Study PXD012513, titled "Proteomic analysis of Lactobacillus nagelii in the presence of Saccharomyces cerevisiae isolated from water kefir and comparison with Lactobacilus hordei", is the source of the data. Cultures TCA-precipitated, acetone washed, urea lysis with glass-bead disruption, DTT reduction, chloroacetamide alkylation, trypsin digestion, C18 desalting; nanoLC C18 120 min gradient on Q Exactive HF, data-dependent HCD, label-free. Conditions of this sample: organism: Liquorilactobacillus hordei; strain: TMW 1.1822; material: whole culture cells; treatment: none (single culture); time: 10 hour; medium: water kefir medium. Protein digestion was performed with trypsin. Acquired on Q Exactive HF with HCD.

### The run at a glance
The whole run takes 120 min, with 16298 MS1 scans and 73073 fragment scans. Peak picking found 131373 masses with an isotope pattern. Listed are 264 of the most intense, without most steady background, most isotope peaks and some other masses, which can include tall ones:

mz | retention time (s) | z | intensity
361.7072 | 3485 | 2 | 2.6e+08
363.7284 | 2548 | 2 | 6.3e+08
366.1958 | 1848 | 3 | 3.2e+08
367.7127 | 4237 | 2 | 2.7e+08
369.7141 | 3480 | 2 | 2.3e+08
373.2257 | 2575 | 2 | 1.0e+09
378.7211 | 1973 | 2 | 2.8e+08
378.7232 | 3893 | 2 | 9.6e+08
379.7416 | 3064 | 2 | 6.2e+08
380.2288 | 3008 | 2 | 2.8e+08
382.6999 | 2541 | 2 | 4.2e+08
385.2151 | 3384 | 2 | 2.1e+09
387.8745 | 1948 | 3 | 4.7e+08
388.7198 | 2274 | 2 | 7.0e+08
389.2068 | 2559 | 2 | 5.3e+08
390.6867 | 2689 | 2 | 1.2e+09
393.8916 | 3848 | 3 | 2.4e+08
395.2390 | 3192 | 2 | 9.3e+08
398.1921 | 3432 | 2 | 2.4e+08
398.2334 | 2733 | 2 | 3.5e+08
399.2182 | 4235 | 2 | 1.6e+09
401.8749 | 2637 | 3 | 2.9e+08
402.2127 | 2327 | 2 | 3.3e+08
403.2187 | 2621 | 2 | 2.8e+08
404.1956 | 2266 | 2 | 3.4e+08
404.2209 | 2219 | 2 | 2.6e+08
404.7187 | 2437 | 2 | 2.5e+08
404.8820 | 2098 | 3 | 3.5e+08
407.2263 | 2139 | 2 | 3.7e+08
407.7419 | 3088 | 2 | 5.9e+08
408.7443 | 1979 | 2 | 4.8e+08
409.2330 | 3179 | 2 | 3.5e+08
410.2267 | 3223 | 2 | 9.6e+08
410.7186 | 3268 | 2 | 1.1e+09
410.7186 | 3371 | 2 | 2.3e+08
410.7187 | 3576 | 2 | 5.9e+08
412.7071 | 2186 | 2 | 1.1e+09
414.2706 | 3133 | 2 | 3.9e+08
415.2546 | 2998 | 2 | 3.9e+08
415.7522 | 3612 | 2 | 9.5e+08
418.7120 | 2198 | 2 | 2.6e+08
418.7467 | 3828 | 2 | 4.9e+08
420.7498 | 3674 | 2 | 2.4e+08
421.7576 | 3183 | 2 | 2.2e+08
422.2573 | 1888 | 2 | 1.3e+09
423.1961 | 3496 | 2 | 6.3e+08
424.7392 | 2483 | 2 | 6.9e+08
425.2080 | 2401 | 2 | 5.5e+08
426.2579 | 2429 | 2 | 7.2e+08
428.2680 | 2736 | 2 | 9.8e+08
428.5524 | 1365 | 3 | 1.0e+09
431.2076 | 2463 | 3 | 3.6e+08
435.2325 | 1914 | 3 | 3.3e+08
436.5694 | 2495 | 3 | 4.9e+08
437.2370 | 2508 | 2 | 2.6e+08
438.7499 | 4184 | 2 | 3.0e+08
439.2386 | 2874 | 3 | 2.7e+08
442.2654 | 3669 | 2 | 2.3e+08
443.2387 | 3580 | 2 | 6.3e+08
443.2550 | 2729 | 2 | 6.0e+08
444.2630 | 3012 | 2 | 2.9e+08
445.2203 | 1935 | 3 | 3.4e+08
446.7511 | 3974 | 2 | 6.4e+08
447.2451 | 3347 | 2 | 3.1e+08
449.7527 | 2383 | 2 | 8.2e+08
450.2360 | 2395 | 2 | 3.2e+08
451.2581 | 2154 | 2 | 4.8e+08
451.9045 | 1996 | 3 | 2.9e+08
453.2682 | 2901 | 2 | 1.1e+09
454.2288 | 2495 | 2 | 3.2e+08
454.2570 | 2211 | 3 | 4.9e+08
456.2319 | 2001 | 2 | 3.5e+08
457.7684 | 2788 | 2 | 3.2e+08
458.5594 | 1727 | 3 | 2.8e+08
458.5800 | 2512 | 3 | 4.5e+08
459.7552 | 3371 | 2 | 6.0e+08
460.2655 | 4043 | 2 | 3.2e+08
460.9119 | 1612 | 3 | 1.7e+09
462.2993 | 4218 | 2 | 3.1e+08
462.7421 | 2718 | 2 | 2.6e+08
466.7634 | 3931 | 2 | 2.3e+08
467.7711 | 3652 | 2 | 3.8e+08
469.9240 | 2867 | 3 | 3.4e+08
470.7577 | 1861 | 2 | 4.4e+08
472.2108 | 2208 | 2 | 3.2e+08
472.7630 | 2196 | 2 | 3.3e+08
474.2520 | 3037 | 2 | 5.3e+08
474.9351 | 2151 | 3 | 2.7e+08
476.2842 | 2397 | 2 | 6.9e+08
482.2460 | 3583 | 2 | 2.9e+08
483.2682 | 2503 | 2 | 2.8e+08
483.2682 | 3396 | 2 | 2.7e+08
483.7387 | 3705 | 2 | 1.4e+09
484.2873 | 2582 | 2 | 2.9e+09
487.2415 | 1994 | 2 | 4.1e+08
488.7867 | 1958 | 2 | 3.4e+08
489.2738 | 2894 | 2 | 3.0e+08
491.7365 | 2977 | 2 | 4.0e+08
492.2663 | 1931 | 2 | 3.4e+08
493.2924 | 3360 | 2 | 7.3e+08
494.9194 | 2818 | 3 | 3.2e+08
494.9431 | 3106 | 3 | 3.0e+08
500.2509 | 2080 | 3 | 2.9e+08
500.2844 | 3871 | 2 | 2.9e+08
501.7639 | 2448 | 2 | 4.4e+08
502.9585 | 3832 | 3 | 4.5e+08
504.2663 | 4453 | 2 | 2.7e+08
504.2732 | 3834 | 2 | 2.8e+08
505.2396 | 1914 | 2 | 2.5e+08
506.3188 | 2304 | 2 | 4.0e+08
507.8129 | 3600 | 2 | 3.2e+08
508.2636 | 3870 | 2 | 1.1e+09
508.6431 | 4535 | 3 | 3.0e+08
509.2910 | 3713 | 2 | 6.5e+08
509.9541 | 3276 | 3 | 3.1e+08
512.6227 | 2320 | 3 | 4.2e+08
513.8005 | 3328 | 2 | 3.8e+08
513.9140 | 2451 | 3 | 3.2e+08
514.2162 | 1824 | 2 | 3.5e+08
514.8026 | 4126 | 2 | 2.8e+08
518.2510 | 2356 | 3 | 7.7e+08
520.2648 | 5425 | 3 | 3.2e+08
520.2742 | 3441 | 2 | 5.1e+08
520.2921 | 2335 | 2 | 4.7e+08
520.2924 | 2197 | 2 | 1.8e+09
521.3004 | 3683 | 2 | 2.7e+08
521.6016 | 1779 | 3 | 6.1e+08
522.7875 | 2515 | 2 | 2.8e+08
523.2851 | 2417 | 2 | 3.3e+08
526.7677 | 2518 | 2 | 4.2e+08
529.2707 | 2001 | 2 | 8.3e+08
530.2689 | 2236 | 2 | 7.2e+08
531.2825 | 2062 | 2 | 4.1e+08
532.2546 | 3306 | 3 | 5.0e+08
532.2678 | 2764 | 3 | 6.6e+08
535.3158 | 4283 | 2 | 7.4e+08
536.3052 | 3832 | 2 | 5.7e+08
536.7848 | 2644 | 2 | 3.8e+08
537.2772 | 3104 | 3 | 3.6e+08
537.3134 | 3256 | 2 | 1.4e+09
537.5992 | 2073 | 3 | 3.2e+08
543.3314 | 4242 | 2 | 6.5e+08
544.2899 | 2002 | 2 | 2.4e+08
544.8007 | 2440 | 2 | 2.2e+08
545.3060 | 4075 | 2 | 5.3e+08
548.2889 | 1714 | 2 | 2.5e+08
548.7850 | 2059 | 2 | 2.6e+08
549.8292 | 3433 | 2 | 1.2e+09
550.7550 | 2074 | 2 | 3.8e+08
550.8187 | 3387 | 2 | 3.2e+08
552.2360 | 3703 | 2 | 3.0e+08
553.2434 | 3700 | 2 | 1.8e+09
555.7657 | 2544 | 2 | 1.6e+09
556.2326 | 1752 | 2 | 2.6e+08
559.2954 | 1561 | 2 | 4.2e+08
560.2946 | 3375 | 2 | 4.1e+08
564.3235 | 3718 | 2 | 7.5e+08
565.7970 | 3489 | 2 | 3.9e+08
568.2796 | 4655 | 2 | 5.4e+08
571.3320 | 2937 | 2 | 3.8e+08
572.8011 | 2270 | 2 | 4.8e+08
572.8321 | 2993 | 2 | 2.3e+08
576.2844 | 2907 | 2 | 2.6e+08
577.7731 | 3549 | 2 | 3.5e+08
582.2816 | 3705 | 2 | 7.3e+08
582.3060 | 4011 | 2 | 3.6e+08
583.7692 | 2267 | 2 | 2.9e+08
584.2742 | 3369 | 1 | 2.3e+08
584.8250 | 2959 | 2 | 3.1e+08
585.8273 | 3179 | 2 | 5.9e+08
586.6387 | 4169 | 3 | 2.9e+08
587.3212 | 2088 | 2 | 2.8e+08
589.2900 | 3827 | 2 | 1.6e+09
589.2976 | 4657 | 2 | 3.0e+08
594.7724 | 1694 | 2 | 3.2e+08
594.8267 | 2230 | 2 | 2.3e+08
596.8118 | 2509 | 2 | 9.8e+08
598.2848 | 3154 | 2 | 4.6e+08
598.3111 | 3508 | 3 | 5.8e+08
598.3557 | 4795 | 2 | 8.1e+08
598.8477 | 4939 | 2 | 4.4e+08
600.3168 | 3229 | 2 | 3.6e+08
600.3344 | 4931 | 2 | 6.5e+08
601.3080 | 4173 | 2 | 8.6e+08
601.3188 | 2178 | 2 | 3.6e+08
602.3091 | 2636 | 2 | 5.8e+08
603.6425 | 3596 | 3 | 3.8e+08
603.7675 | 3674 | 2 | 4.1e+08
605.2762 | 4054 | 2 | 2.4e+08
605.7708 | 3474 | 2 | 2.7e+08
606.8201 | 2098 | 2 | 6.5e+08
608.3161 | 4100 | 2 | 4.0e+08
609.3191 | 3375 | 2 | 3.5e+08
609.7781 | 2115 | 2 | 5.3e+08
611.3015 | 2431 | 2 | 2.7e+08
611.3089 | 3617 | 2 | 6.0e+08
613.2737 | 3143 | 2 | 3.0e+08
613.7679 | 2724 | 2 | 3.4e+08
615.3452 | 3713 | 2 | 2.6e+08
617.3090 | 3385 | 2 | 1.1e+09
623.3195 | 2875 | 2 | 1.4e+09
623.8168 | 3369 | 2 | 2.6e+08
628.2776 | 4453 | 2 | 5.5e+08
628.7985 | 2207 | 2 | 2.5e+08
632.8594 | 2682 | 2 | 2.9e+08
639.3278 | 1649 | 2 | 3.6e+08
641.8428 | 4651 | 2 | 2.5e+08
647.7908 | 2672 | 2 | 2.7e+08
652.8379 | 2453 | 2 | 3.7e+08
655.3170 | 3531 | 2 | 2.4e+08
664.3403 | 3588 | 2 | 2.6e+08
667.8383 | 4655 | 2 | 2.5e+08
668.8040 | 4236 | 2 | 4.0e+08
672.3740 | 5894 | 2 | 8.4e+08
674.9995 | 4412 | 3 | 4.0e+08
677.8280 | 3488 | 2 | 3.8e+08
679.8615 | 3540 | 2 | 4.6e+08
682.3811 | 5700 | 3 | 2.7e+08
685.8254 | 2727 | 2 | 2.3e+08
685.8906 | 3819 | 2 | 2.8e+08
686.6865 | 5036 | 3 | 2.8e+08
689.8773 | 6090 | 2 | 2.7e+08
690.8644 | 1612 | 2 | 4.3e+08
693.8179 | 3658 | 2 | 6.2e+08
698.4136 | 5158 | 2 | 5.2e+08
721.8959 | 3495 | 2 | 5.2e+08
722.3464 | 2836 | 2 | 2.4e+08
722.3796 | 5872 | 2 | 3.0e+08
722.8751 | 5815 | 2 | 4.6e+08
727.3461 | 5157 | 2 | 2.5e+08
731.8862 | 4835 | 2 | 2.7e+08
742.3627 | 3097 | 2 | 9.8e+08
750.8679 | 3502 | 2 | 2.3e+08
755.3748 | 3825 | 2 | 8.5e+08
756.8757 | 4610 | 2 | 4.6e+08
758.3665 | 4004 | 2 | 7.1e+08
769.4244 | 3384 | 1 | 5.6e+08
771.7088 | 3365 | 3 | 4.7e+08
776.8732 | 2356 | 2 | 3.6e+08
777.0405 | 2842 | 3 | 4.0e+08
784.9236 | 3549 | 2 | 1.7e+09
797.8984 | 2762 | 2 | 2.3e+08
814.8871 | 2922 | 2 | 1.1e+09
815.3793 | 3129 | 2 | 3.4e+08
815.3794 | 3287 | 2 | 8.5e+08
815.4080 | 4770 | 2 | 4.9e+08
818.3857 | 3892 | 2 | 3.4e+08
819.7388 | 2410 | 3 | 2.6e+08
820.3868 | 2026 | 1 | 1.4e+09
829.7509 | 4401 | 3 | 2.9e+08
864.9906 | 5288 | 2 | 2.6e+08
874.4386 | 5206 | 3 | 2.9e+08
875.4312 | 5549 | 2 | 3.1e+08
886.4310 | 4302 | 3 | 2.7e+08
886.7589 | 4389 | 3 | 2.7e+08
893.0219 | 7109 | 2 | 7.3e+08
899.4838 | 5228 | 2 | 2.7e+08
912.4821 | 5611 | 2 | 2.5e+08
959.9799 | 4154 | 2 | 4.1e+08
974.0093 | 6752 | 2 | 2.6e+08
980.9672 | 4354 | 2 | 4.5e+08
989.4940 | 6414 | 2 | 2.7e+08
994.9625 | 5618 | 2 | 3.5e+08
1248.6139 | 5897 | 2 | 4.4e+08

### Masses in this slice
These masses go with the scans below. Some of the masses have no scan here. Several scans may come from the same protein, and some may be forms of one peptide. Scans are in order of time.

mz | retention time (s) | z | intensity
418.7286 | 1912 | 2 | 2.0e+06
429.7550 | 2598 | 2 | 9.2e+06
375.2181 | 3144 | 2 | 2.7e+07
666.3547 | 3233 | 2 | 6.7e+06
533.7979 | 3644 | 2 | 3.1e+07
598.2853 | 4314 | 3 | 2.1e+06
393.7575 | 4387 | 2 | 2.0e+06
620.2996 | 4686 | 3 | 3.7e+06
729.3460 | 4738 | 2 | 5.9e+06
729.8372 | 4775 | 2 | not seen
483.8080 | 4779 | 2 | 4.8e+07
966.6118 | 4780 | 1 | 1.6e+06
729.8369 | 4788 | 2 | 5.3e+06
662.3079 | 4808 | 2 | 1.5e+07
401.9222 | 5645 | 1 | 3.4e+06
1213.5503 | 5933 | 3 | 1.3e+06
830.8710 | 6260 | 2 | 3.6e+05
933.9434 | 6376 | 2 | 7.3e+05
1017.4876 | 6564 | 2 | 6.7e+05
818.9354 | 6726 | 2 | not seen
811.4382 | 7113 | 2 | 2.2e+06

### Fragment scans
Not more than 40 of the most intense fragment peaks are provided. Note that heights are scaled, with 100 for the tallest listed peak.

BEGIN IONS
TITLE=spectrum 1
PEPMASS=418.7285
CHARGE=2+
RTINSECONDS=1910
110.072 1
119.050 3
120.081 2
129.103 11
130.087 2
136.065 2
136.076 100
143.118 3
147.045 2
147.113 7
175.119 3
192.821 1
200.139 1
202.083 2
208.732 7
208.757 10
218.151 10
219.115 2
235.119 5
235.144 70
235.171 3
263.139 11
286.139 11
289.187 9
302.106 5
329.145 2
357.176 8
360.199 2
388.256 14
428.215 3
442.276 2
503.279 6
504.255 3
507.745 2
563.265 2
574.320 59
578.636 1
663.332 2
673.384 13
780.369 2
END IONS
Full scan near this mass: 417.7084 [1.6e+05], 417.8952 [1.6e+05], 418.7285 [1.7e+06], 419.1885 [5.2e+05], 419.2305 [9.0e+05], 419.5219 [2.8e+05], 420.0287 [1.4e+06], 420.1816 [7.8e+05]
Possible sequences:
* YVADVAAK (confidence 0.99)
Protein: Acetate kinase (ackA, A0A3Q8CJZ3, Liquorilactobacillus hordei)
Fragment assignments: y1-H2O (129.103), y1-NH3 (130.087), Y immonium (136.076), y1 (147.113), y2-H2O (200.139), y2 (218.151), a2 (235.144), b2 (263.139), int. VAD (286.139), y3 (289.187), int. ADVA (357.176), y4 (388.256), y5 (503.279), y6 (574.320), y7 (673.384)

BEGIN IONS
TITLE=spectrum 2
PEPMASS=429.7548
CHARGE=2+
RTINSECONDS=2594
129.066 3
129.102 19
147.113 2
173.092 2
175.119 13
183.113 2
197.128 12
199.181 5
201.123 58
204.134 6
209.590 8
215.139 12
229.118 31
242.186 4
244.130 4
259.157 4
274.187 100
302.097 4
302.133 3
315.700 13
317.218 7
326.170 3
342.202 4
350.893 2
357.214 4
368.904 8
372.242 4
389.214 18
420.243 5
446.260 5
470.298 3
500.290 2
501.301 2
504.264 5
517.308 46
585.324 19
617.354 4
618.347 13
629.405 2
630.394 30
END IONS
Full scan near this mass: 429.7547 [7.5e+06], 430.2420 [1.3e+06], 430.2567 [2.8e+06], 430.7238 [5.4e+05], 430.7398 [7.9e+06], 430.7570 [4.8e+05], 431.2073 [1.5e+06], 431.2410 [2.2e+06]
Possible sequences:
* DLIKDVR (confidence 0.99)
Protein: Uncharacterized protein (BSQ49_08585, A0A3S6QQB6, Liquorilactobacillus hordei)
Fragment assignments: y1 (175.119), a2 (201.123), b2 (229.118), int. IK (242.186), int. KD (244.130), y4^2+ (259.157), y2 (274.187), y5^2+ (315.700), b3 (342.202), int. IKD (357.214), y6^2+ (372.242), y3 (389.214), b4 (470.298), y4 (517.308), b5 (585.324), y5 (630.394)

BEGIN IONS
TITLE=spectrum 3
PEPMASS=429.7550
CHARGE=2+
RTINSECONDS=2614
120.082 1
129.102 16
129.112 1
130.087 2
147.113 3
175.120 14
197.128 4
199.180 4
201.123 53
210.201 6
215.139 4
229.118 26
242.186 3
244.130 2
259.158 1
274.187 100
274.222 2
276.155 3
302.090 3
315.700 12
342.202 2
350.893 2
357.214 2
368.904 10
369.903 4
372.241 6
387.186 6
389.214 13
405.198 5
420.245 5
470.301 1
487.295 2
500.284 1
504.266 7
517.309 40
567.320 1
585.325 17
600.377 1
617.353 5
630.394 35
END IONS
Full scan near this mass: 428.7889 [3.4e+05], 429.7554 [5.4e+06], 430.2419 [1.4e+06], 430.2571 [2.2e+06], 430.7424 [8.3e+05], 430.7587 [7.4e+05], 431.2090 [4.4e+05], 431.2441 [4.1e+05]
Same precursor as scan 2 and at about the same time. Shared peaks include that scan's y1, y2, y3, y4, y4^2+, y5, y5^2+ and y6^2+.
Possible sequences:
* DLIKDVR (confidence 0.99)
Protein: Uncharacterized protein (BSQ49_08585, A0A3S6QQB6, Liquorilactobacillus hordei)
Fragment assignments: R immonium (129.112), y1 (175.120), a2 (201.123), b2 (229.118), int. IK (242.186), int. KD (244.130), y4^2+ (259.158), y2 (274.187), y5^2+ (315.700), b3 (342.202), int. IKD (357.214), y6^2+ (372.241), y3 (389.214), b4 (470.301), y4-NH3 (500.284), y4 (517.309), b5-H2O (567.320), b5 (585.325), y5 (630.394)

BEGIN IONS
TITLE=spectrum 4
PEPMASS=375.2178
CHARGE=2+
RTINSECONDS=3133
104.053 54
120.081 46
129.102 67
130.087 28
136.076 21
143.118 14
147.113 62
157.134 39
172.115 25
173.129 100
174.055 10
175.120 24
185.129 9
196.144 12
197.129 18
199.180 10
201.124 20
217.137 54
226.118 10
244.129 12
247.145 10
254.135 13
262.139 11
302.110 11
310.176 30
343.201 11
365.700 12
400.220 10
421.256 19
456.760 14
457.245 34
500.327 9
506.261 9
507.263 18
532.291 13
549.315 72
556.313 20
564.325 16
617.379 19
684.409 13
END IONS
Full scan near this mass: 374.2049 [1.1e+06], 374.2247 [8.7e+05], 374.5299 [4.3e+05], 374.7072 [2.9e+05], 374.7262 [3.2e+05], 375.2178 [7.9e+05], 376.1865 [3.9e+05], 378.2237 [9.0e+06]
Possible sequences: none found

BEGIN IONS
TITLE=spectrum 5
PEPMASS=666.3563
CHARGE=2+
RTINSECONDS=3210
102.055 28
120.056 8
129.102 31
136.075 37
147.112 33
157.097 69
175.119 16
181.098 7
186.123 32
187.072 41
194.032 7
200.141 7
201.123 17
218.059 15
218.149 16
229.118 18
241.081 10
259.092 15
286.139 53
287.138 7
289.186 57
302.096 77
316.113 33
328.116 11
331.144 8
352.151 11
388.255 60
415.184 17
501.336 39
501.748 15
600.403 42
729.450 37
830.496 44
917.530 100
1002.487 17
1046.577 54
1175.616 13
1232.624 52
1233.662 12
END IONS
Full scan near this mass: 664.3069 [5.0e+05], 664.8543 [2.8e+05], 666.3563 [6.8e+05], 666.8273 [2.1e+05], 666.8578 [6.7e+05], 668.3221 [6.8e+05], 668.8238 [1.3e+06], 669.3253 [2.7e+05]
Possible sequences:
* VGEESTEVIVAAK (confidence 0.99)
Protein: Phosphoribosyl-ATP pyrophosphatase (hisE, A0A3S6QR71, Liquorilactobacillus hordei)
Fragment assignments: E immonium (102.055), a2 (129.102), y1 (147.112), b2 (157.097), int. GE (187.072), y2-H2O (200.141), y2-NH3 (201.123), y2 (218.149), int. EV (229.118), int. EE-H2O (241.081), int. EE (259.092), b3 (286.139), y3 (289.186), int. GEE (316.113), y4 (388.255), b4 (415.184), y5 (501.336), y6 (600.403), y7 (729.450), y8 (830.496), y9 (917.530), y10 (1046.577), y11 (1175.616), y12 (1232.624)

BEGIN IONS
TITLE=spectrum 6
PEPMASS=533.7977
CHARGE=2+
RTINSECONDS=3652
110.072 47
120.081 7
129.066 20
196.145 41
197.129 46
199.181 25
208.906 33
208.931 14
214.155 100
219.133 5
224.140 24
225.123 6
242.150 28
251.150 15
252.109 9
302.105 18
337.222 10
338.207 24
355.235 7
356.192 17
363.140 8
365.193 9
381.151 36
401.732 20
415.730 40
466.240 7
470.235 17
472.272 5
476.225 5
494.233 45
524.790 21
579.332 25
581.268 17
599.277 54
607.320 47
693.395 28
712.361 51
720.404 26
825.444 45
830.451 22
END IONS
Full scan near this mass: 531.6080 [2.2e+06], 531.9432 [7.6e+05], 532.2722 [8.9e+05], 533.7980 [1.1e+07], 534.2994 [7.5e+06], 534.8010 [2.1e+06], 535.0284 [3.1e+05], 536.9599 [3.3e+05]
Possible sequences:
* QILIENHIS (confidence 0.99)
Protein: Uncharacterized protein (BSQ49_08585, A0A3S6QQB6, Liquorilactobacillus hordei)
Fragment assignments: H immonium (110.072), a2 (214.155), y2 (219.133), b2-H2O (224.140), b2-NH3 (225.123), b2 (242.150), int. HI (251.150), int. NH (252.109), b3-H2O (337.222), b3-NH3 (338.207), b3 (355.235), y3 (356.192), int. ENH-H2O (363.140), int. NHI (365.193), int. ENH (381.151), b7-H2O^2+ (415.730), y4 (470.235), b8-H2O^2+ (472.272), int. IENH (494.233), prec-H2O^2+ (524.790), y5-H2O (581.268), y5 (599.277), b6-H2O (693.395), y6 (712.361), y7 (825.444), b7-H2O (830.451)

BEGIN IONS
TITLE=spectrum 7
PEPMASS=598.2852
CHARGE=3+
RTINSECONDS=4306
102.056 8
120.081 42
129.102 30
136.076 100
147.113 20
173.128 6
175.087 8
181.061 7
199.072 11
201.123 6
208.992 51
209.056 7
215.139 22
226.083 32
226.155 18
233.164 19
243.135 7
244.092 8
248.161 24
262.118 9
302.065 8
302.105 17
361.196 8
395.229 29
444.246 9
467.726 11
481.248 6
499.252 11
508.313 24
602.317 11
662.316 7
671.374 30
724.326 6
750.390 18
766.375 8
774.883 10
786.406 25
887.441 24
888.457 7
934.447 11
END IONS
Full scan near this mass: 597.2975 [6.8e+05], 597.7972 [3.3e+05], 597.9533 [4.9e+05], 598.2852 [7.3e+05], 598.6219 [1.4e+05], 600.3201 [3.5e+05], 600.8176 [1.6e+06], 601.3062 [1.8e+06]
Possible sequences:
* ENPKEGSYTDYLFTK with an M+1 precursor (confidence 0.99)
Protein: Phosphoribosyl-ATP pyrophosphatase (hisE, A0A3S6QR71, Liquorilactobacillus hordei)
Fragment assignments: a1 (102.056), F immonium (120.081), y1-H2O (129.102), Y immonium (136.076), y1 (147.113), b2-H2O (226.083), int. PK (226.155), b2 (244.092), y2 (248.161), y3 (395.229), int. PKEGS (499.252), y4 (508.313), y11^2+ (662.316), y5 (671.374), b7-H2O (724.326), y13-NH3^2+ (766.375), y13^2+ (774.883), y6 (786.406), y7 (887.441)

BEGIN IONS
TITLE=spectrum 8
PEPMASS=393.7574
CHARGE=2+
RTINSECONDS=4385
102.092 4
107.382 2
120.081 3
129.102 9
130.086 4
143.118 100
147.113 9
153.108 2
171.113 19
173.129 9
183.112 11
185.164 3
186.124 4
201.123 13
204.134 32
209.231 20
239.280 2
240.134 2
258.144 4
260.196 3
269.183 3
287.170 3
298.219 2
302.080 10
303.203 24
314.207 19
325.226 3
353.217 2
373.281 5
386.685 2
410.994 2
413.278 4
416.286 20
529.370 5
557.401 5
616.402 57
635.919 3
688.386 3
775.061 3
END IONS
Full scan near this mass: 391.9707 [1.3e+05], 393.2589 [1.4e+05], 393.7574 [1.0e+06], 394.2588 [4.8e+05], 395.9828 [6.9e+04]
Possible sequences:
* EKLVIGK (confidence 0.30)
* GLDKILK (confidence 0.30)
* something unlisted (confidence 0.40)
Fragment assignments, assuming the first: y1-H2O (129.102), y1-NH3 (130.086), y1 (147.113), y2-H2O (186.124), y2 (204.134), b2-H2O (240.134), b2 (258.144), b3-H2O (353.217), y4 (416.286), y5 (529.370)

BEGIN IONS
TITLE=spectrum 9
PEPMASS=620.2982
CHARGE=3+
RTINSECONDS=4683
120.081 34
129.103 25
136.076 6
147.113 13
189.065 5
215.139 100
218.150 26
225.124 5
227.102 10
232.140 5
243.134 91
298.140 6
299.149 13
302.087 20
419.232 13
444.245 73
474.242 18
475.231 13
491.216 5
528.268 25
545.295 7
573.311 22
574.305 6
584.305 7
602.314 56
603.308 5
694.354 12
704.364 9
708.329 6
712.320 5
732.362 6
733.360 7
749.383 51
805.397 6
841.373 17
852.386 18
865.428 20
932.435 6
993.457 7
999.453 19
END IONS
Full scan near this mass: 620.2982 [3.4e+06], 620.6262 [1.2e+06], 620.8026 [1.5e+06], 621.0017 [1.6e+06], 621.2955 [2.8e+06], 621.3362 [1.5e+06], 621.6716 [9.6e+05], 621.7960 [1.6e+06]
Possible sequences:
* DGTKYFEISNMVQNGR (confidence 0.90)
Protein: Uncharacterized protein (BSQ49_08585, A0A3S6QQB6, Liquorilactobacillus hordei)
Fragment assignments: F immonium (120.081), Y immonium (136.076), y2 (232.140), y4 (474.242), y5 (573.311), b7 (841.373)

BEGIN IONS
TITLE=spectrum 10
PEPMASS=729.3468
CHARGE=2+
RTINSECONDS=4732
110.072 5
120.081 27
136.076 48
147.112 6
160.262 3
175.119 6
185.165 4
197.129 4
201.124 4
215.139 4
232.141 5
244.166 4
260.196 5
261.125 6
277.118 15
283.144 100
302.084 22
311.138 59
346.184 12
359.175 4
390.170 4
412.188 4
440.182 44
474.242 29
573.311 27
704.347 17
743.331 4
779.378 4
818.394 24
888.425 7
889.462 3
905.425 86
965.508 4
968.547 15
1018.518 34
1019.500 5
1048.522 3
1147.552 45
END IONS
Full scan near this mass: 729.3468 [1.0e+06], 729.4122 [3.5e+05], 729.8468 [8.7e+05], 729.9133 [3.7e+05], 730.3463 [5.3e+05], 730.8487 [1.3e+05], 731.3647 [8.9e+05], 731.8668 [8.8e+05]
Relative to scan 9, this peptide measures about 401.19 Da lighter. Shared peaks include that scan's y2, y4 and y5. Shifted by that mass: that scan's b7 to 440.182 (b3 here).
Possible sequences:
* YFEISNMVQNGR (confidence 0.99)
Protein: Uncharacterized protein (BSQ49_08585, A0A3S6QQB6, Liquorilactobacillus hordei)
Fragment assignments: F immonium (120.081), Y immonium (136.076), y1 (175.119), int. IS (201.124), y2 (232.141), int. FE (277.118), a2 (283.144), b2 (311.138), y3 (346.184), int. MVQ (359.175), a3 (412.188), b3 (440.182), y4 (474.242), y5 (573.311), y6 (704.347), y7 (818.394), y8 (905.425), y9 (1018.518), y10 (1147.552)

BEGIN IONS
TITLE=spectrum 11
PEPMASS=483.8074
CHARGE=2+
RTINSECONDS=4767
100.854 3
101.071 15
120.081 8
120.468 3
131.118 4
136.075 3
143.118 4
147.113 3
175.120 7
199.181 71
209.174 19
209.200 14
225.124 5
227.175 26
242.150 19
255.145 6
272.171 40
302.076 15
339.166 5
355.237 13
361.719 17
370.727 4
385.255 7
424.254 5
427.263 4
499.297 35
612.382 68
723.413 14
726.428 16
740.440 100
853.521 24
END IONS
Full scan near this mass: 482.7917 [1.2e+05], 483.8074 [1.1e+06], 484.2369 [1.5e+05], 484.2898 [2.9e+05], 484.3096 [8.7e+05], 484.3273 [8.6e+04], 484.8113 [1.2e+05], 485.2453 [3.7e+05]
Possible sequences:
* ILQLNIPR (confidence 0.99)
Protein: Uncharacterized protein (BSQ49_08585, A0A3S6QQB6, Liquorilactobacillus hordei)
Fragment assignments: Q immonium (101.071), y1 (175.120), a2 (199.181), b2 (227.175), int. LQ (242.150), y2-NH3 (255.145), y2 (272.171), b3 (355.237), y6^2+ (370.727), y3 (385.255), y7^2+ (427.263), y4 (499.297), y5 (612.382), y6-NH3 (723.413), y6 (740.440), y7 (853.521)

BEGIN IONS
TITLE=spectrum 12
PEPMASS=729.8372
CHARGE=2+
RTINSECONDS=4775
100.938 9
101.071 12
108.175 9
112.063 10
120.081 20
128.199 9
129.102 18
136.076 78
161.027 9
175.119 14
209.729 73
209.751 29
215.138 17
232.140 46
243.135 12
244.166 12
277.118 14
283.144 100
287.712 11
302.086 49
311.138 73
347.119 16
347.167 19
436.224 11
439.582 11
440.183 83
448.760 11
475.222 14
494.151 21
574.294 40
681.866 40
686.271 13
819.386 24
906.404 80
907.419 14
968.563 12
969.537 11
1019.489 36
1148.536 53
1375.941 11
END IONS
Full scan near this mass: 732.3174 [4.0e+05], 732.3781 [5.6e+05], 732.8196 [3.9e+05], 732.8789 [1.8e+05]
Compared with scan 10, this peptide measures about 0.98 Da heavier. Shared peaks include that scan's b2, b3, y1 and y2. Shifted by that mass: that scan's y3 to 347.167, y4 to 475.222, y5 to 574.294, y7 to 819.386, y8 to 906.404.
Possible sequences:
* YFEISNMVQN[Deamidated]GR (confidence 0.99)
Protein: Uncharacterized protein (BSQ49_08585, A0A3S6QQB6, Liquorilactobacillus hordei)
Fragment assignments: Q immonium (101.071), F immonium (120.081), Y immonium (136.076), y1 (175.119), int. EI-CO (215.138), y2 (232.140), int. EI (243.135), int. FE (277.118), a2 (283.144), b2 (311.138), y3 (347.167), b3 (440.183), y4 (475.222), y5 (574.294), y7 (819.386), y8 (906.404), y9 (1019.489), y10 (1148.536)

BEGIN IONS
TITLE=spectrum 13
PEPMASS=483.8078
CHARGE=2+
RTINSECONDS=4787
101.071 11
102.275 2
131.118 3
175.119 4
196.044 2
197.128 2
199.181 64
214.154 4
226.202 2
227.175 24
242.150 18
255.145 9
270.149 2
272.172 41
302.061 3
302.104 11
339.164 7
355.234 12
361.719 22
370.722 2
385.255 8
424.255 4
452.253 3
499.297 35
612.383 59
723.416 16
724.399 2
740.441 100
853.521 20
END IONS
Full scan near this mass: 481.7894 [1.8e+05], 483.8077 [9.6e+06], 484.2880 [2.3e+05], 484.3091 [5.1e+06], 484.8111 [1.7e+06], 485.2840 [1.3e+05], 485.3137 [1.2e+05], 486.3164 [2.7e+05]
Same precursor as scan 11 and at about the same time. Shared peaks include that scan's y1, y2, y3, y4, y5, y6, y6^2+ and y7.
Possible sequences:
* ILQLNIPR (confidence 0.99)
Protein: Uncharacterized protein (BSQ49_08585, A0A3S6QQB6, Liquorilactobacillus hordei)
Fragment assignments: Q immonium (101.071), y1 (175.119), a2 (199.181), int. LQ-CO (214.154), b2 (227.175), int. LQ (242.150), y2-NH3 (255.145), y2 (272.172), b3 (355.234), y6^2+ (370.722), y3 (385.255), y4 (499.297), y5 (612.383), y6-NH3 (723.416), y6 (740.441), y7 (853.521)

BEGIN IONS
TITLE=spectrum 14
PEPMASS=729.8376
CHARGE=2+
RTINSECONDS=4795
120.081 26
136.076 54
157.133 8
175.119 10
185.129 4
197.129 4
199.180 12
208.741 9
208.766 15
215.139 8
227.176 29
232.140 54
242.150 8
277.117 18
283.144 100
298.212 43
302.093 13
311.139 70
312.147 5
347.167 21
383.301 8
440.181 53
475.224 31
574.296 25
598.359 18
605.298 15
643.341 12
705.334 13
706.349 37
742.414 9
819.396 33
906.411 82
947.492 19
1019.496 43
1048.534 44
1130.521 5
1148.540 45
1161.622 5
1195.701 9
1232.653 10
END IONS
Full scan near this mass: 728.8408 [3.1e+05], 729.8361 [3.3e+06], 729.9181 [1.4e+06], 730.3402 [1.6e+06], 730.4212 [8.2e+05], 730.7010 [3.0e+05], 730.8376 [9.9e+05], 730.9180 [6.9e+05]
The same precursor as scan 12 and at about the same time. Recurring here: that scan's y1, y2, y3, y4, y5, y8, y9 and y10.
Possible sequences:
* YFEISNMVQN[Deamidated]GR (confidence 0.99)
Protein: Uncharacterized protein (BSQ49_08585, A0A3S6QQB6, Liquorilactobacillus hordei)
Fragment assignments: F immonium (120.081), Y immonium (136.076), y1 (175.119), y2 (232.140), int. FE (277.117), a2 (283.144), b2 (311.139), y3 (347.167), b3 (440.181), y4 (475.224), y5 (574.296), y6 (705.334), y8 (906.411), y9 (1019.496), y10-H2O (1130.521), y10 (1148.540)

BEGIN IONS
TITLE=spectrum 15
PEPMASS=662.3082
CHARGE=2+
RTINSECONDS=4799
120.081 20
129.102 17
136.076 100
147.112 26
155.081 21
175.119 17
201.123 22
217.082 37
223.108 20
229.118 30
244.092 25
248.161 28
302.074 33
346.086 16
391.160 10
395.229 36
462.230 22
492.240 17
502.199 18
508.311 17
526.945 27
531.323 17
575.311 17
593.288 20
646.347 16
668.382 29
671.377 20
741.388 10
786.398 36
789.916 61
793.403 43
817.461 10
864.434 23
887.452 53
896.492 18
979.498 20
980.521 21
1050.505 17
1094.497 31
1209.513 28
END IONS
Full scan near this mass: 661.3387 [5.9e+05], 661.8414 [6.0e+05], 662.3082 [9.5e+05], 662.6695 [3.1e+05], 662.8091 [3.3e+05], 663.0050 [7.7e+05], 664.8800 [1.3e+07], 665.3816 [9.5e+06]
Possible sequences:
* EGSYTDYLFTK (confidence 0.99)
Protein: Phosphoribosyl-ATP pyrophosphatase (hisE, A0A3S6QR71, Liquorilactobacillus hordei)
Fragment assignments: F immonium (120.081), y1-H2O (129.102), Y immonium (136.076), y1 (147.112), y2 (248.161), y3 (395.229), y4 (508.311), y5 (671.377), y6 (786.398), y7 (887.452), y8 (1050.505)

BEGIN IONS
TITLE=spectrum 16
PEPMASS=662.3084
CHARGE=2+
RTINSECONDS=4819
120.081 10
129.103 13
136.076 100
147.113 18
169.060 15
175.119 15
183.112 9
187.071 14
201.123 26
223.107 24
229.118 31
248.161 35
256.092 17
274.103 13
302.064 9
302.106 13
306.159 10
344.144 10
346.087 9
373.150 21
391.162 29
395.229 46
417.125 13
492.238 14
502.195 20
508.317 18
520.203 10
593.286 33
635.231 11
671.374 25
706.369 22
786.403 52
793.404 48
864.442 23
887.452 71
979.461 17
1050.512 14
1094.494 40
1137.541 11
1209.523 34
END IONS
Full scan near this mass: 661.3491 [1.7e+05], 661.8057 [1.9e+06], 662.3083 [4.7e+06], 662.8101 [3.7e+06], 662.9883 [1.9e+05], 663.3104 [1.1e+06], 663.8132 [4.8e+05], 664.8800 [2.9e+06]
The same precursor as scan 15 and at about the same time. Recurring here: scan 15's y1, y2, y3, y4, y5, y6, y7 and y8.
Possible sequences:
* EGSYTDYLFTK (confidence 0.99)
Protein: Phosphoribosyl-ATP pyrophosphatase (hisE, A0A3S6QR71, Liquorilactobacillus hordei)
Fragment assignments: F immonium (120.081), y1-H2O (129.103), Y immonium (136.076), y1 (147.113), b2-H2O (169.060), b2 (187.071), y2 (248.161), b3-H2O (256.092), b3 (274.103), y3 (395.229), y4 (508.317), b5-H2O (520.203), b6-H2O (635.231), y5 (671.374), y6 (786.403), y7 (887.452), y8 (1050.512), y9 (1137.541)

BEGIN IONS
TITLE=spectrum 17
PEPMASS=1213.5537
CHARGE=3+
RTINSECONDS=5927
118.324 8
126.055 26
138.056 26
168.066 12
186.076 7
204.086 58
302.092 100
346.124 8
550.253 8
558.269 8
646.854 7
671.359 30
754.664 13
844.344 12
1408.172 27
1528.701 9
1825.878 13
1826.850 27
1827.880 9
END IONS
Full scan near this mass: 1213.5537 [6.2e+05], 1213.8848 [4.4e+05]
Possible sequences: none found

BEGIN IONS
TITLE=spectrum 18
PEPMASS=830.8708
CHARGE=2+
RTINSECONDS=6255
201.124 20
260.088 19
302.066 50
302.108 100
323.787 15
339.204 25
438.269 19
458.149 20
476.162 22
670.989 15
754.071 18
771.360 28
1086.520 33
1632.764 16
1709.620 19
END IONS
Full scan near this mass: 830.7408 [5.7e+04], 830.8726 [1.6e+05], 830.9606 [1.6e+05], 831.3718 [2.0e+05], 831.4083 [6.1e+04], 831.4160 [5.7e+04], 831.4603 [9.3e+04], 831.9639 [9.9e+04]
Possible sequences:
* SGDTDVAMLSFMMQK (confidence 0.70)
* SGDTDVAMISFMMQK (confidence 0.20)
Protein: Acetate kinase (ackA, A0A3Q8CJZ3, Liquorilactobacillus hordei)
Fragment assignments, assuming the first: b3 (260.088), b5-H2O (458.149), b5 (476.162), y6 (771.360), y9 (1086.520)

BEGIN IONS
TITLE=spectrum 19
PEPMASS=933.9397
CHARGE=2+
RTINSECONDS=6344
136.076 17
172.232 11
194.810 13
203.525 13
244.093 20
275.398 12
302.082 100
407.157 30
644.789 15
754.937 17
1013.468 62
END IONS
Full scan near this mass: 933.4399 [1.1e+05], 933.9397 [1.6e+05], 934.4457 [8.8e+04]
Possible sequences:
* ENYIFSVPYEWYQK with an M+1 precursor (confidence 0.60)
* something unlisted (confidence 0.40)
Protein: Acetate kinase (ackA, A0A3Q8CJZ3, Liquorilactobacillus hordei), if the peptide is right
Fragment assignments: Y immonium (136.076), b2 (244.093), b3 (407.157), y7 (1013.468)

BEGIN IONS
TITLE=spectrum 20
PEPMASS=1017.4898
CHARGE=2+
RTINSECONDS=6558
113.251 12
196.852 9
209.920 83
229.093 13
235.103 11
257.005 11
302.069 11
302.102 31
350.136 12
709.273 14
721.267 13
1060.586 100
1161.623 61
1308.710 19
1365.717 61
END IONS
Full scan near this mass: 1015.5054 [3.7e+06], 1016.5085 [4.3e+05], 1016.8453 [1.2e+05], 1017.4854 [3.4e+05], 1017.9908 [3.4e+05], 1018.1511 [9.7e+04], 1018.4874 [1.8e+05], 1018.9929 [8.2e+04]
Possible sequences:
* SFDTSMGFTPLTGITMATR (confidence 0.90)
Protein: Acetate kinase (ackA, A0A3Q8CJZ3, Liquorilactobacillus hordei)
Fragment assignments: b3 (350.136), y10 (1060.586), y11 (1161.623), y12 (1308.710), y13 (1365.717)

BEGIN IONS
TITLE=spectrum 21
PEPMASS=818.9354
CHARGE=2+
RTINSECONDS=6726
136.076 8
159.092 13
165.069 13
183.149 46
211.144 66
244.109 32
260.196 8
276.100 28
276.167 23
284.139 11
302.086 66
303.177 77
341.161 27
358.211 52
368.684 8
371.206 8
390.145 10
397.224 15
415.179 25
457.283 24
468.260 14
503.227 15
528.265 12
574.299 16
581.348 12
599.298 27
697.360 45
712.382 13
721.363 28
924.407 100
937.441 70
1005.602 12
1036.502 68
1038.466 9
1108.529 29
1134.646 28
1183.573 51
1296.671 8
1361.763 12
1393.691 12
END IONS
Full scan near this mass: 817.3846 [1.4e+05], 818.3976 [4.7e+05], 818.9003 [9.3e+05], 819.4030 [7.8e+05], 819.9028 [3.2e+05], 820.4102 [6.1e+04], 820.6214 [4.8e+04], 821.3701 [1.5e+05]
Possible sequences:
* M[Oxidation]QNLEELYQLVLK (confidence 0.90)
Protein: Phosphoribosyl-ATP pyrophosphatase (hisE, A0A3S6QR71, Liquorilactobacillus hordei)
Fragment assignments: Y immonium (136.076), y2 (260.196), b2 (276.100), b3 (390.145), b4 (503.227), y8 (1005.602), y9 (1134.646), y11 (1361.763)

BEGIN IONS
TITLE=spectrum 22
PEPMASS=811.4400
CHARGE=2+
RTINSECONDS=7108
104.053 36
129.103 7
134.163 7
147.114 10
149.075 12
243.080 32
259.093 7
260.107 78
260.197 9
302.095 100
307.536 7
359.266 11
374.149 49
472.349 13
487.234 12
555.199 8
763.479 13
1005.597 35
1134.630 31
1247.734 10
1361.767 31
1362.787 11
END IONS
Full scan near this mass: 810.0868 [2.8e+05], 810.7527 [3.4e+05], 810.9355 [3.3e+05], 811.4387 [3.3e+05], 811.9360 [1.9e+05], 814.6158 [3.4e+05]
Possible sequences:
* MQNLEELYQLVLK with an M+1 precursor (confidence 0.99)
Protein: Phosphoribosyl-ATP pyrophosphatase (hisE, A0A3S6QR71, Liquorilactobacillus hordei)
Fragment assignments: M immonium (104.053), y1-H2O (129.103), y1 (147.114), b2-NH3 (243.080), int. EE (259.093), b2 (260.107), y2 (260.197), y3 (359.266), b3 (374.149), y4 (472.349), b4 (487.234), y6 (763.479), y8 (1005.597), y9 (1134.630), y10 (1247.734), y11 (1361.767)

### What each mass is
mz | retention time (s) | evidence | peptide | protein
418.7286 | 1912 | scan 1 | YVADVAAK | ackA
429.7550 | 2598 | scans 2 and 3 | DLIKDVR | Uncharacterized protein (A0A3S6QQB6)
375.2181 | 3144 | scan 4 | unlabelled | -
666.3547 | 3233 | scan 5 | VGEESTEVIVAAK | hisE
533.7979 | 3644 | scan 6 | QILIENHIS | Uncharacterized protein (A0A3S6QQB6)
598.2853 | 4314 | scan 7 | ENPKEGSYTDYLFTK with an M+1 precursor | hisE
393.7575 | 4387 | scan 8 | EKLVIGK (only a guess) | -
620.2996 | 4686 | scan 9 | DGTKYFEISNMVQNGR | Uncharacterized protein (A0A3S6QQB6)
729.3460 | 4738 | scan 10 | YFEISNMVQNGR | Uncharacterized protein (A0A3S6QQB6)
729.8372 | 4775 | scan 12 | YFEISNMVQN[Deamidated]GR | Uncharacterized protein (A0A3S6QQB6)
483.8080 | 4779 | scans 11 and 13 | ILQLNIPR | Uncharacterized protein (A0A3S6QQB6)
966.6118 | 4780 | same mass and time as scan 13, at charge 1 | ILQLNIPR | Uncharacterized protein (A0A3S6QQB6)
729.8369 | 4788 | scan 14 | YFEISNMVQN[Deamidated]GR | Uncharacterized protein (A0A3S6QQB6)
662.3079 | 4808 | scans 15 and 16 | EGSYTDYLFTK | hisE
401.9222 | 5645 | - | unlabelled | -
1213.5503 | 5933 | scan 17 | unlabelled | -
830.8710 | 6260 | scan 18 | SGDTDVAMLSFMMQK (I or L uncertain) | ackA
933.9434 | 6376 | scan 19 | ENYIFSVPYEWYQK with an M+1 precursor (uncertain) | ackA, if the peptide is right
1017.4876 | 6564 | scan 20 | SFDTSMGFTPLTGITMATR | ackA
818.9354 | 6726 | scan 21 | M[Oxidation]QNLEELYQLVLK | hisE
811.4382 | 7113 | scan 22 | MQNLEELYQLVLK with an M+1 precursor | hisE

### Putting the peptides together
- Scans 1, 18 and 20: 3 peptides of Acetate kinase (ackA, A0A3Q8CJZ3, Liquorilactobacillus hordei). These scans cover residues 185-192 and 222-255 of its 406 residues. Scan 19 may belong here too.
- Scans 2, 3, 6, 9, 10, 11, 12, 13 and 14: 5 peptides of Uncharacterized protein (BSQ49_08585, A0A3S6QQB6, Liquorilactobacillus hordei). These scans cover residues 17-32, 40-54 and 94-102 of its 102 residues.
- Scans 5, 7, 15, 16, 21 and 22: 4 peptides of Phosphoribosyl-ATP pyrophosphatase (hisE, A0A3S6QR71, Liquorilactobacillus hordei). These scans cover residues 1-13, 16-30 and 39-51 of its 106 residues.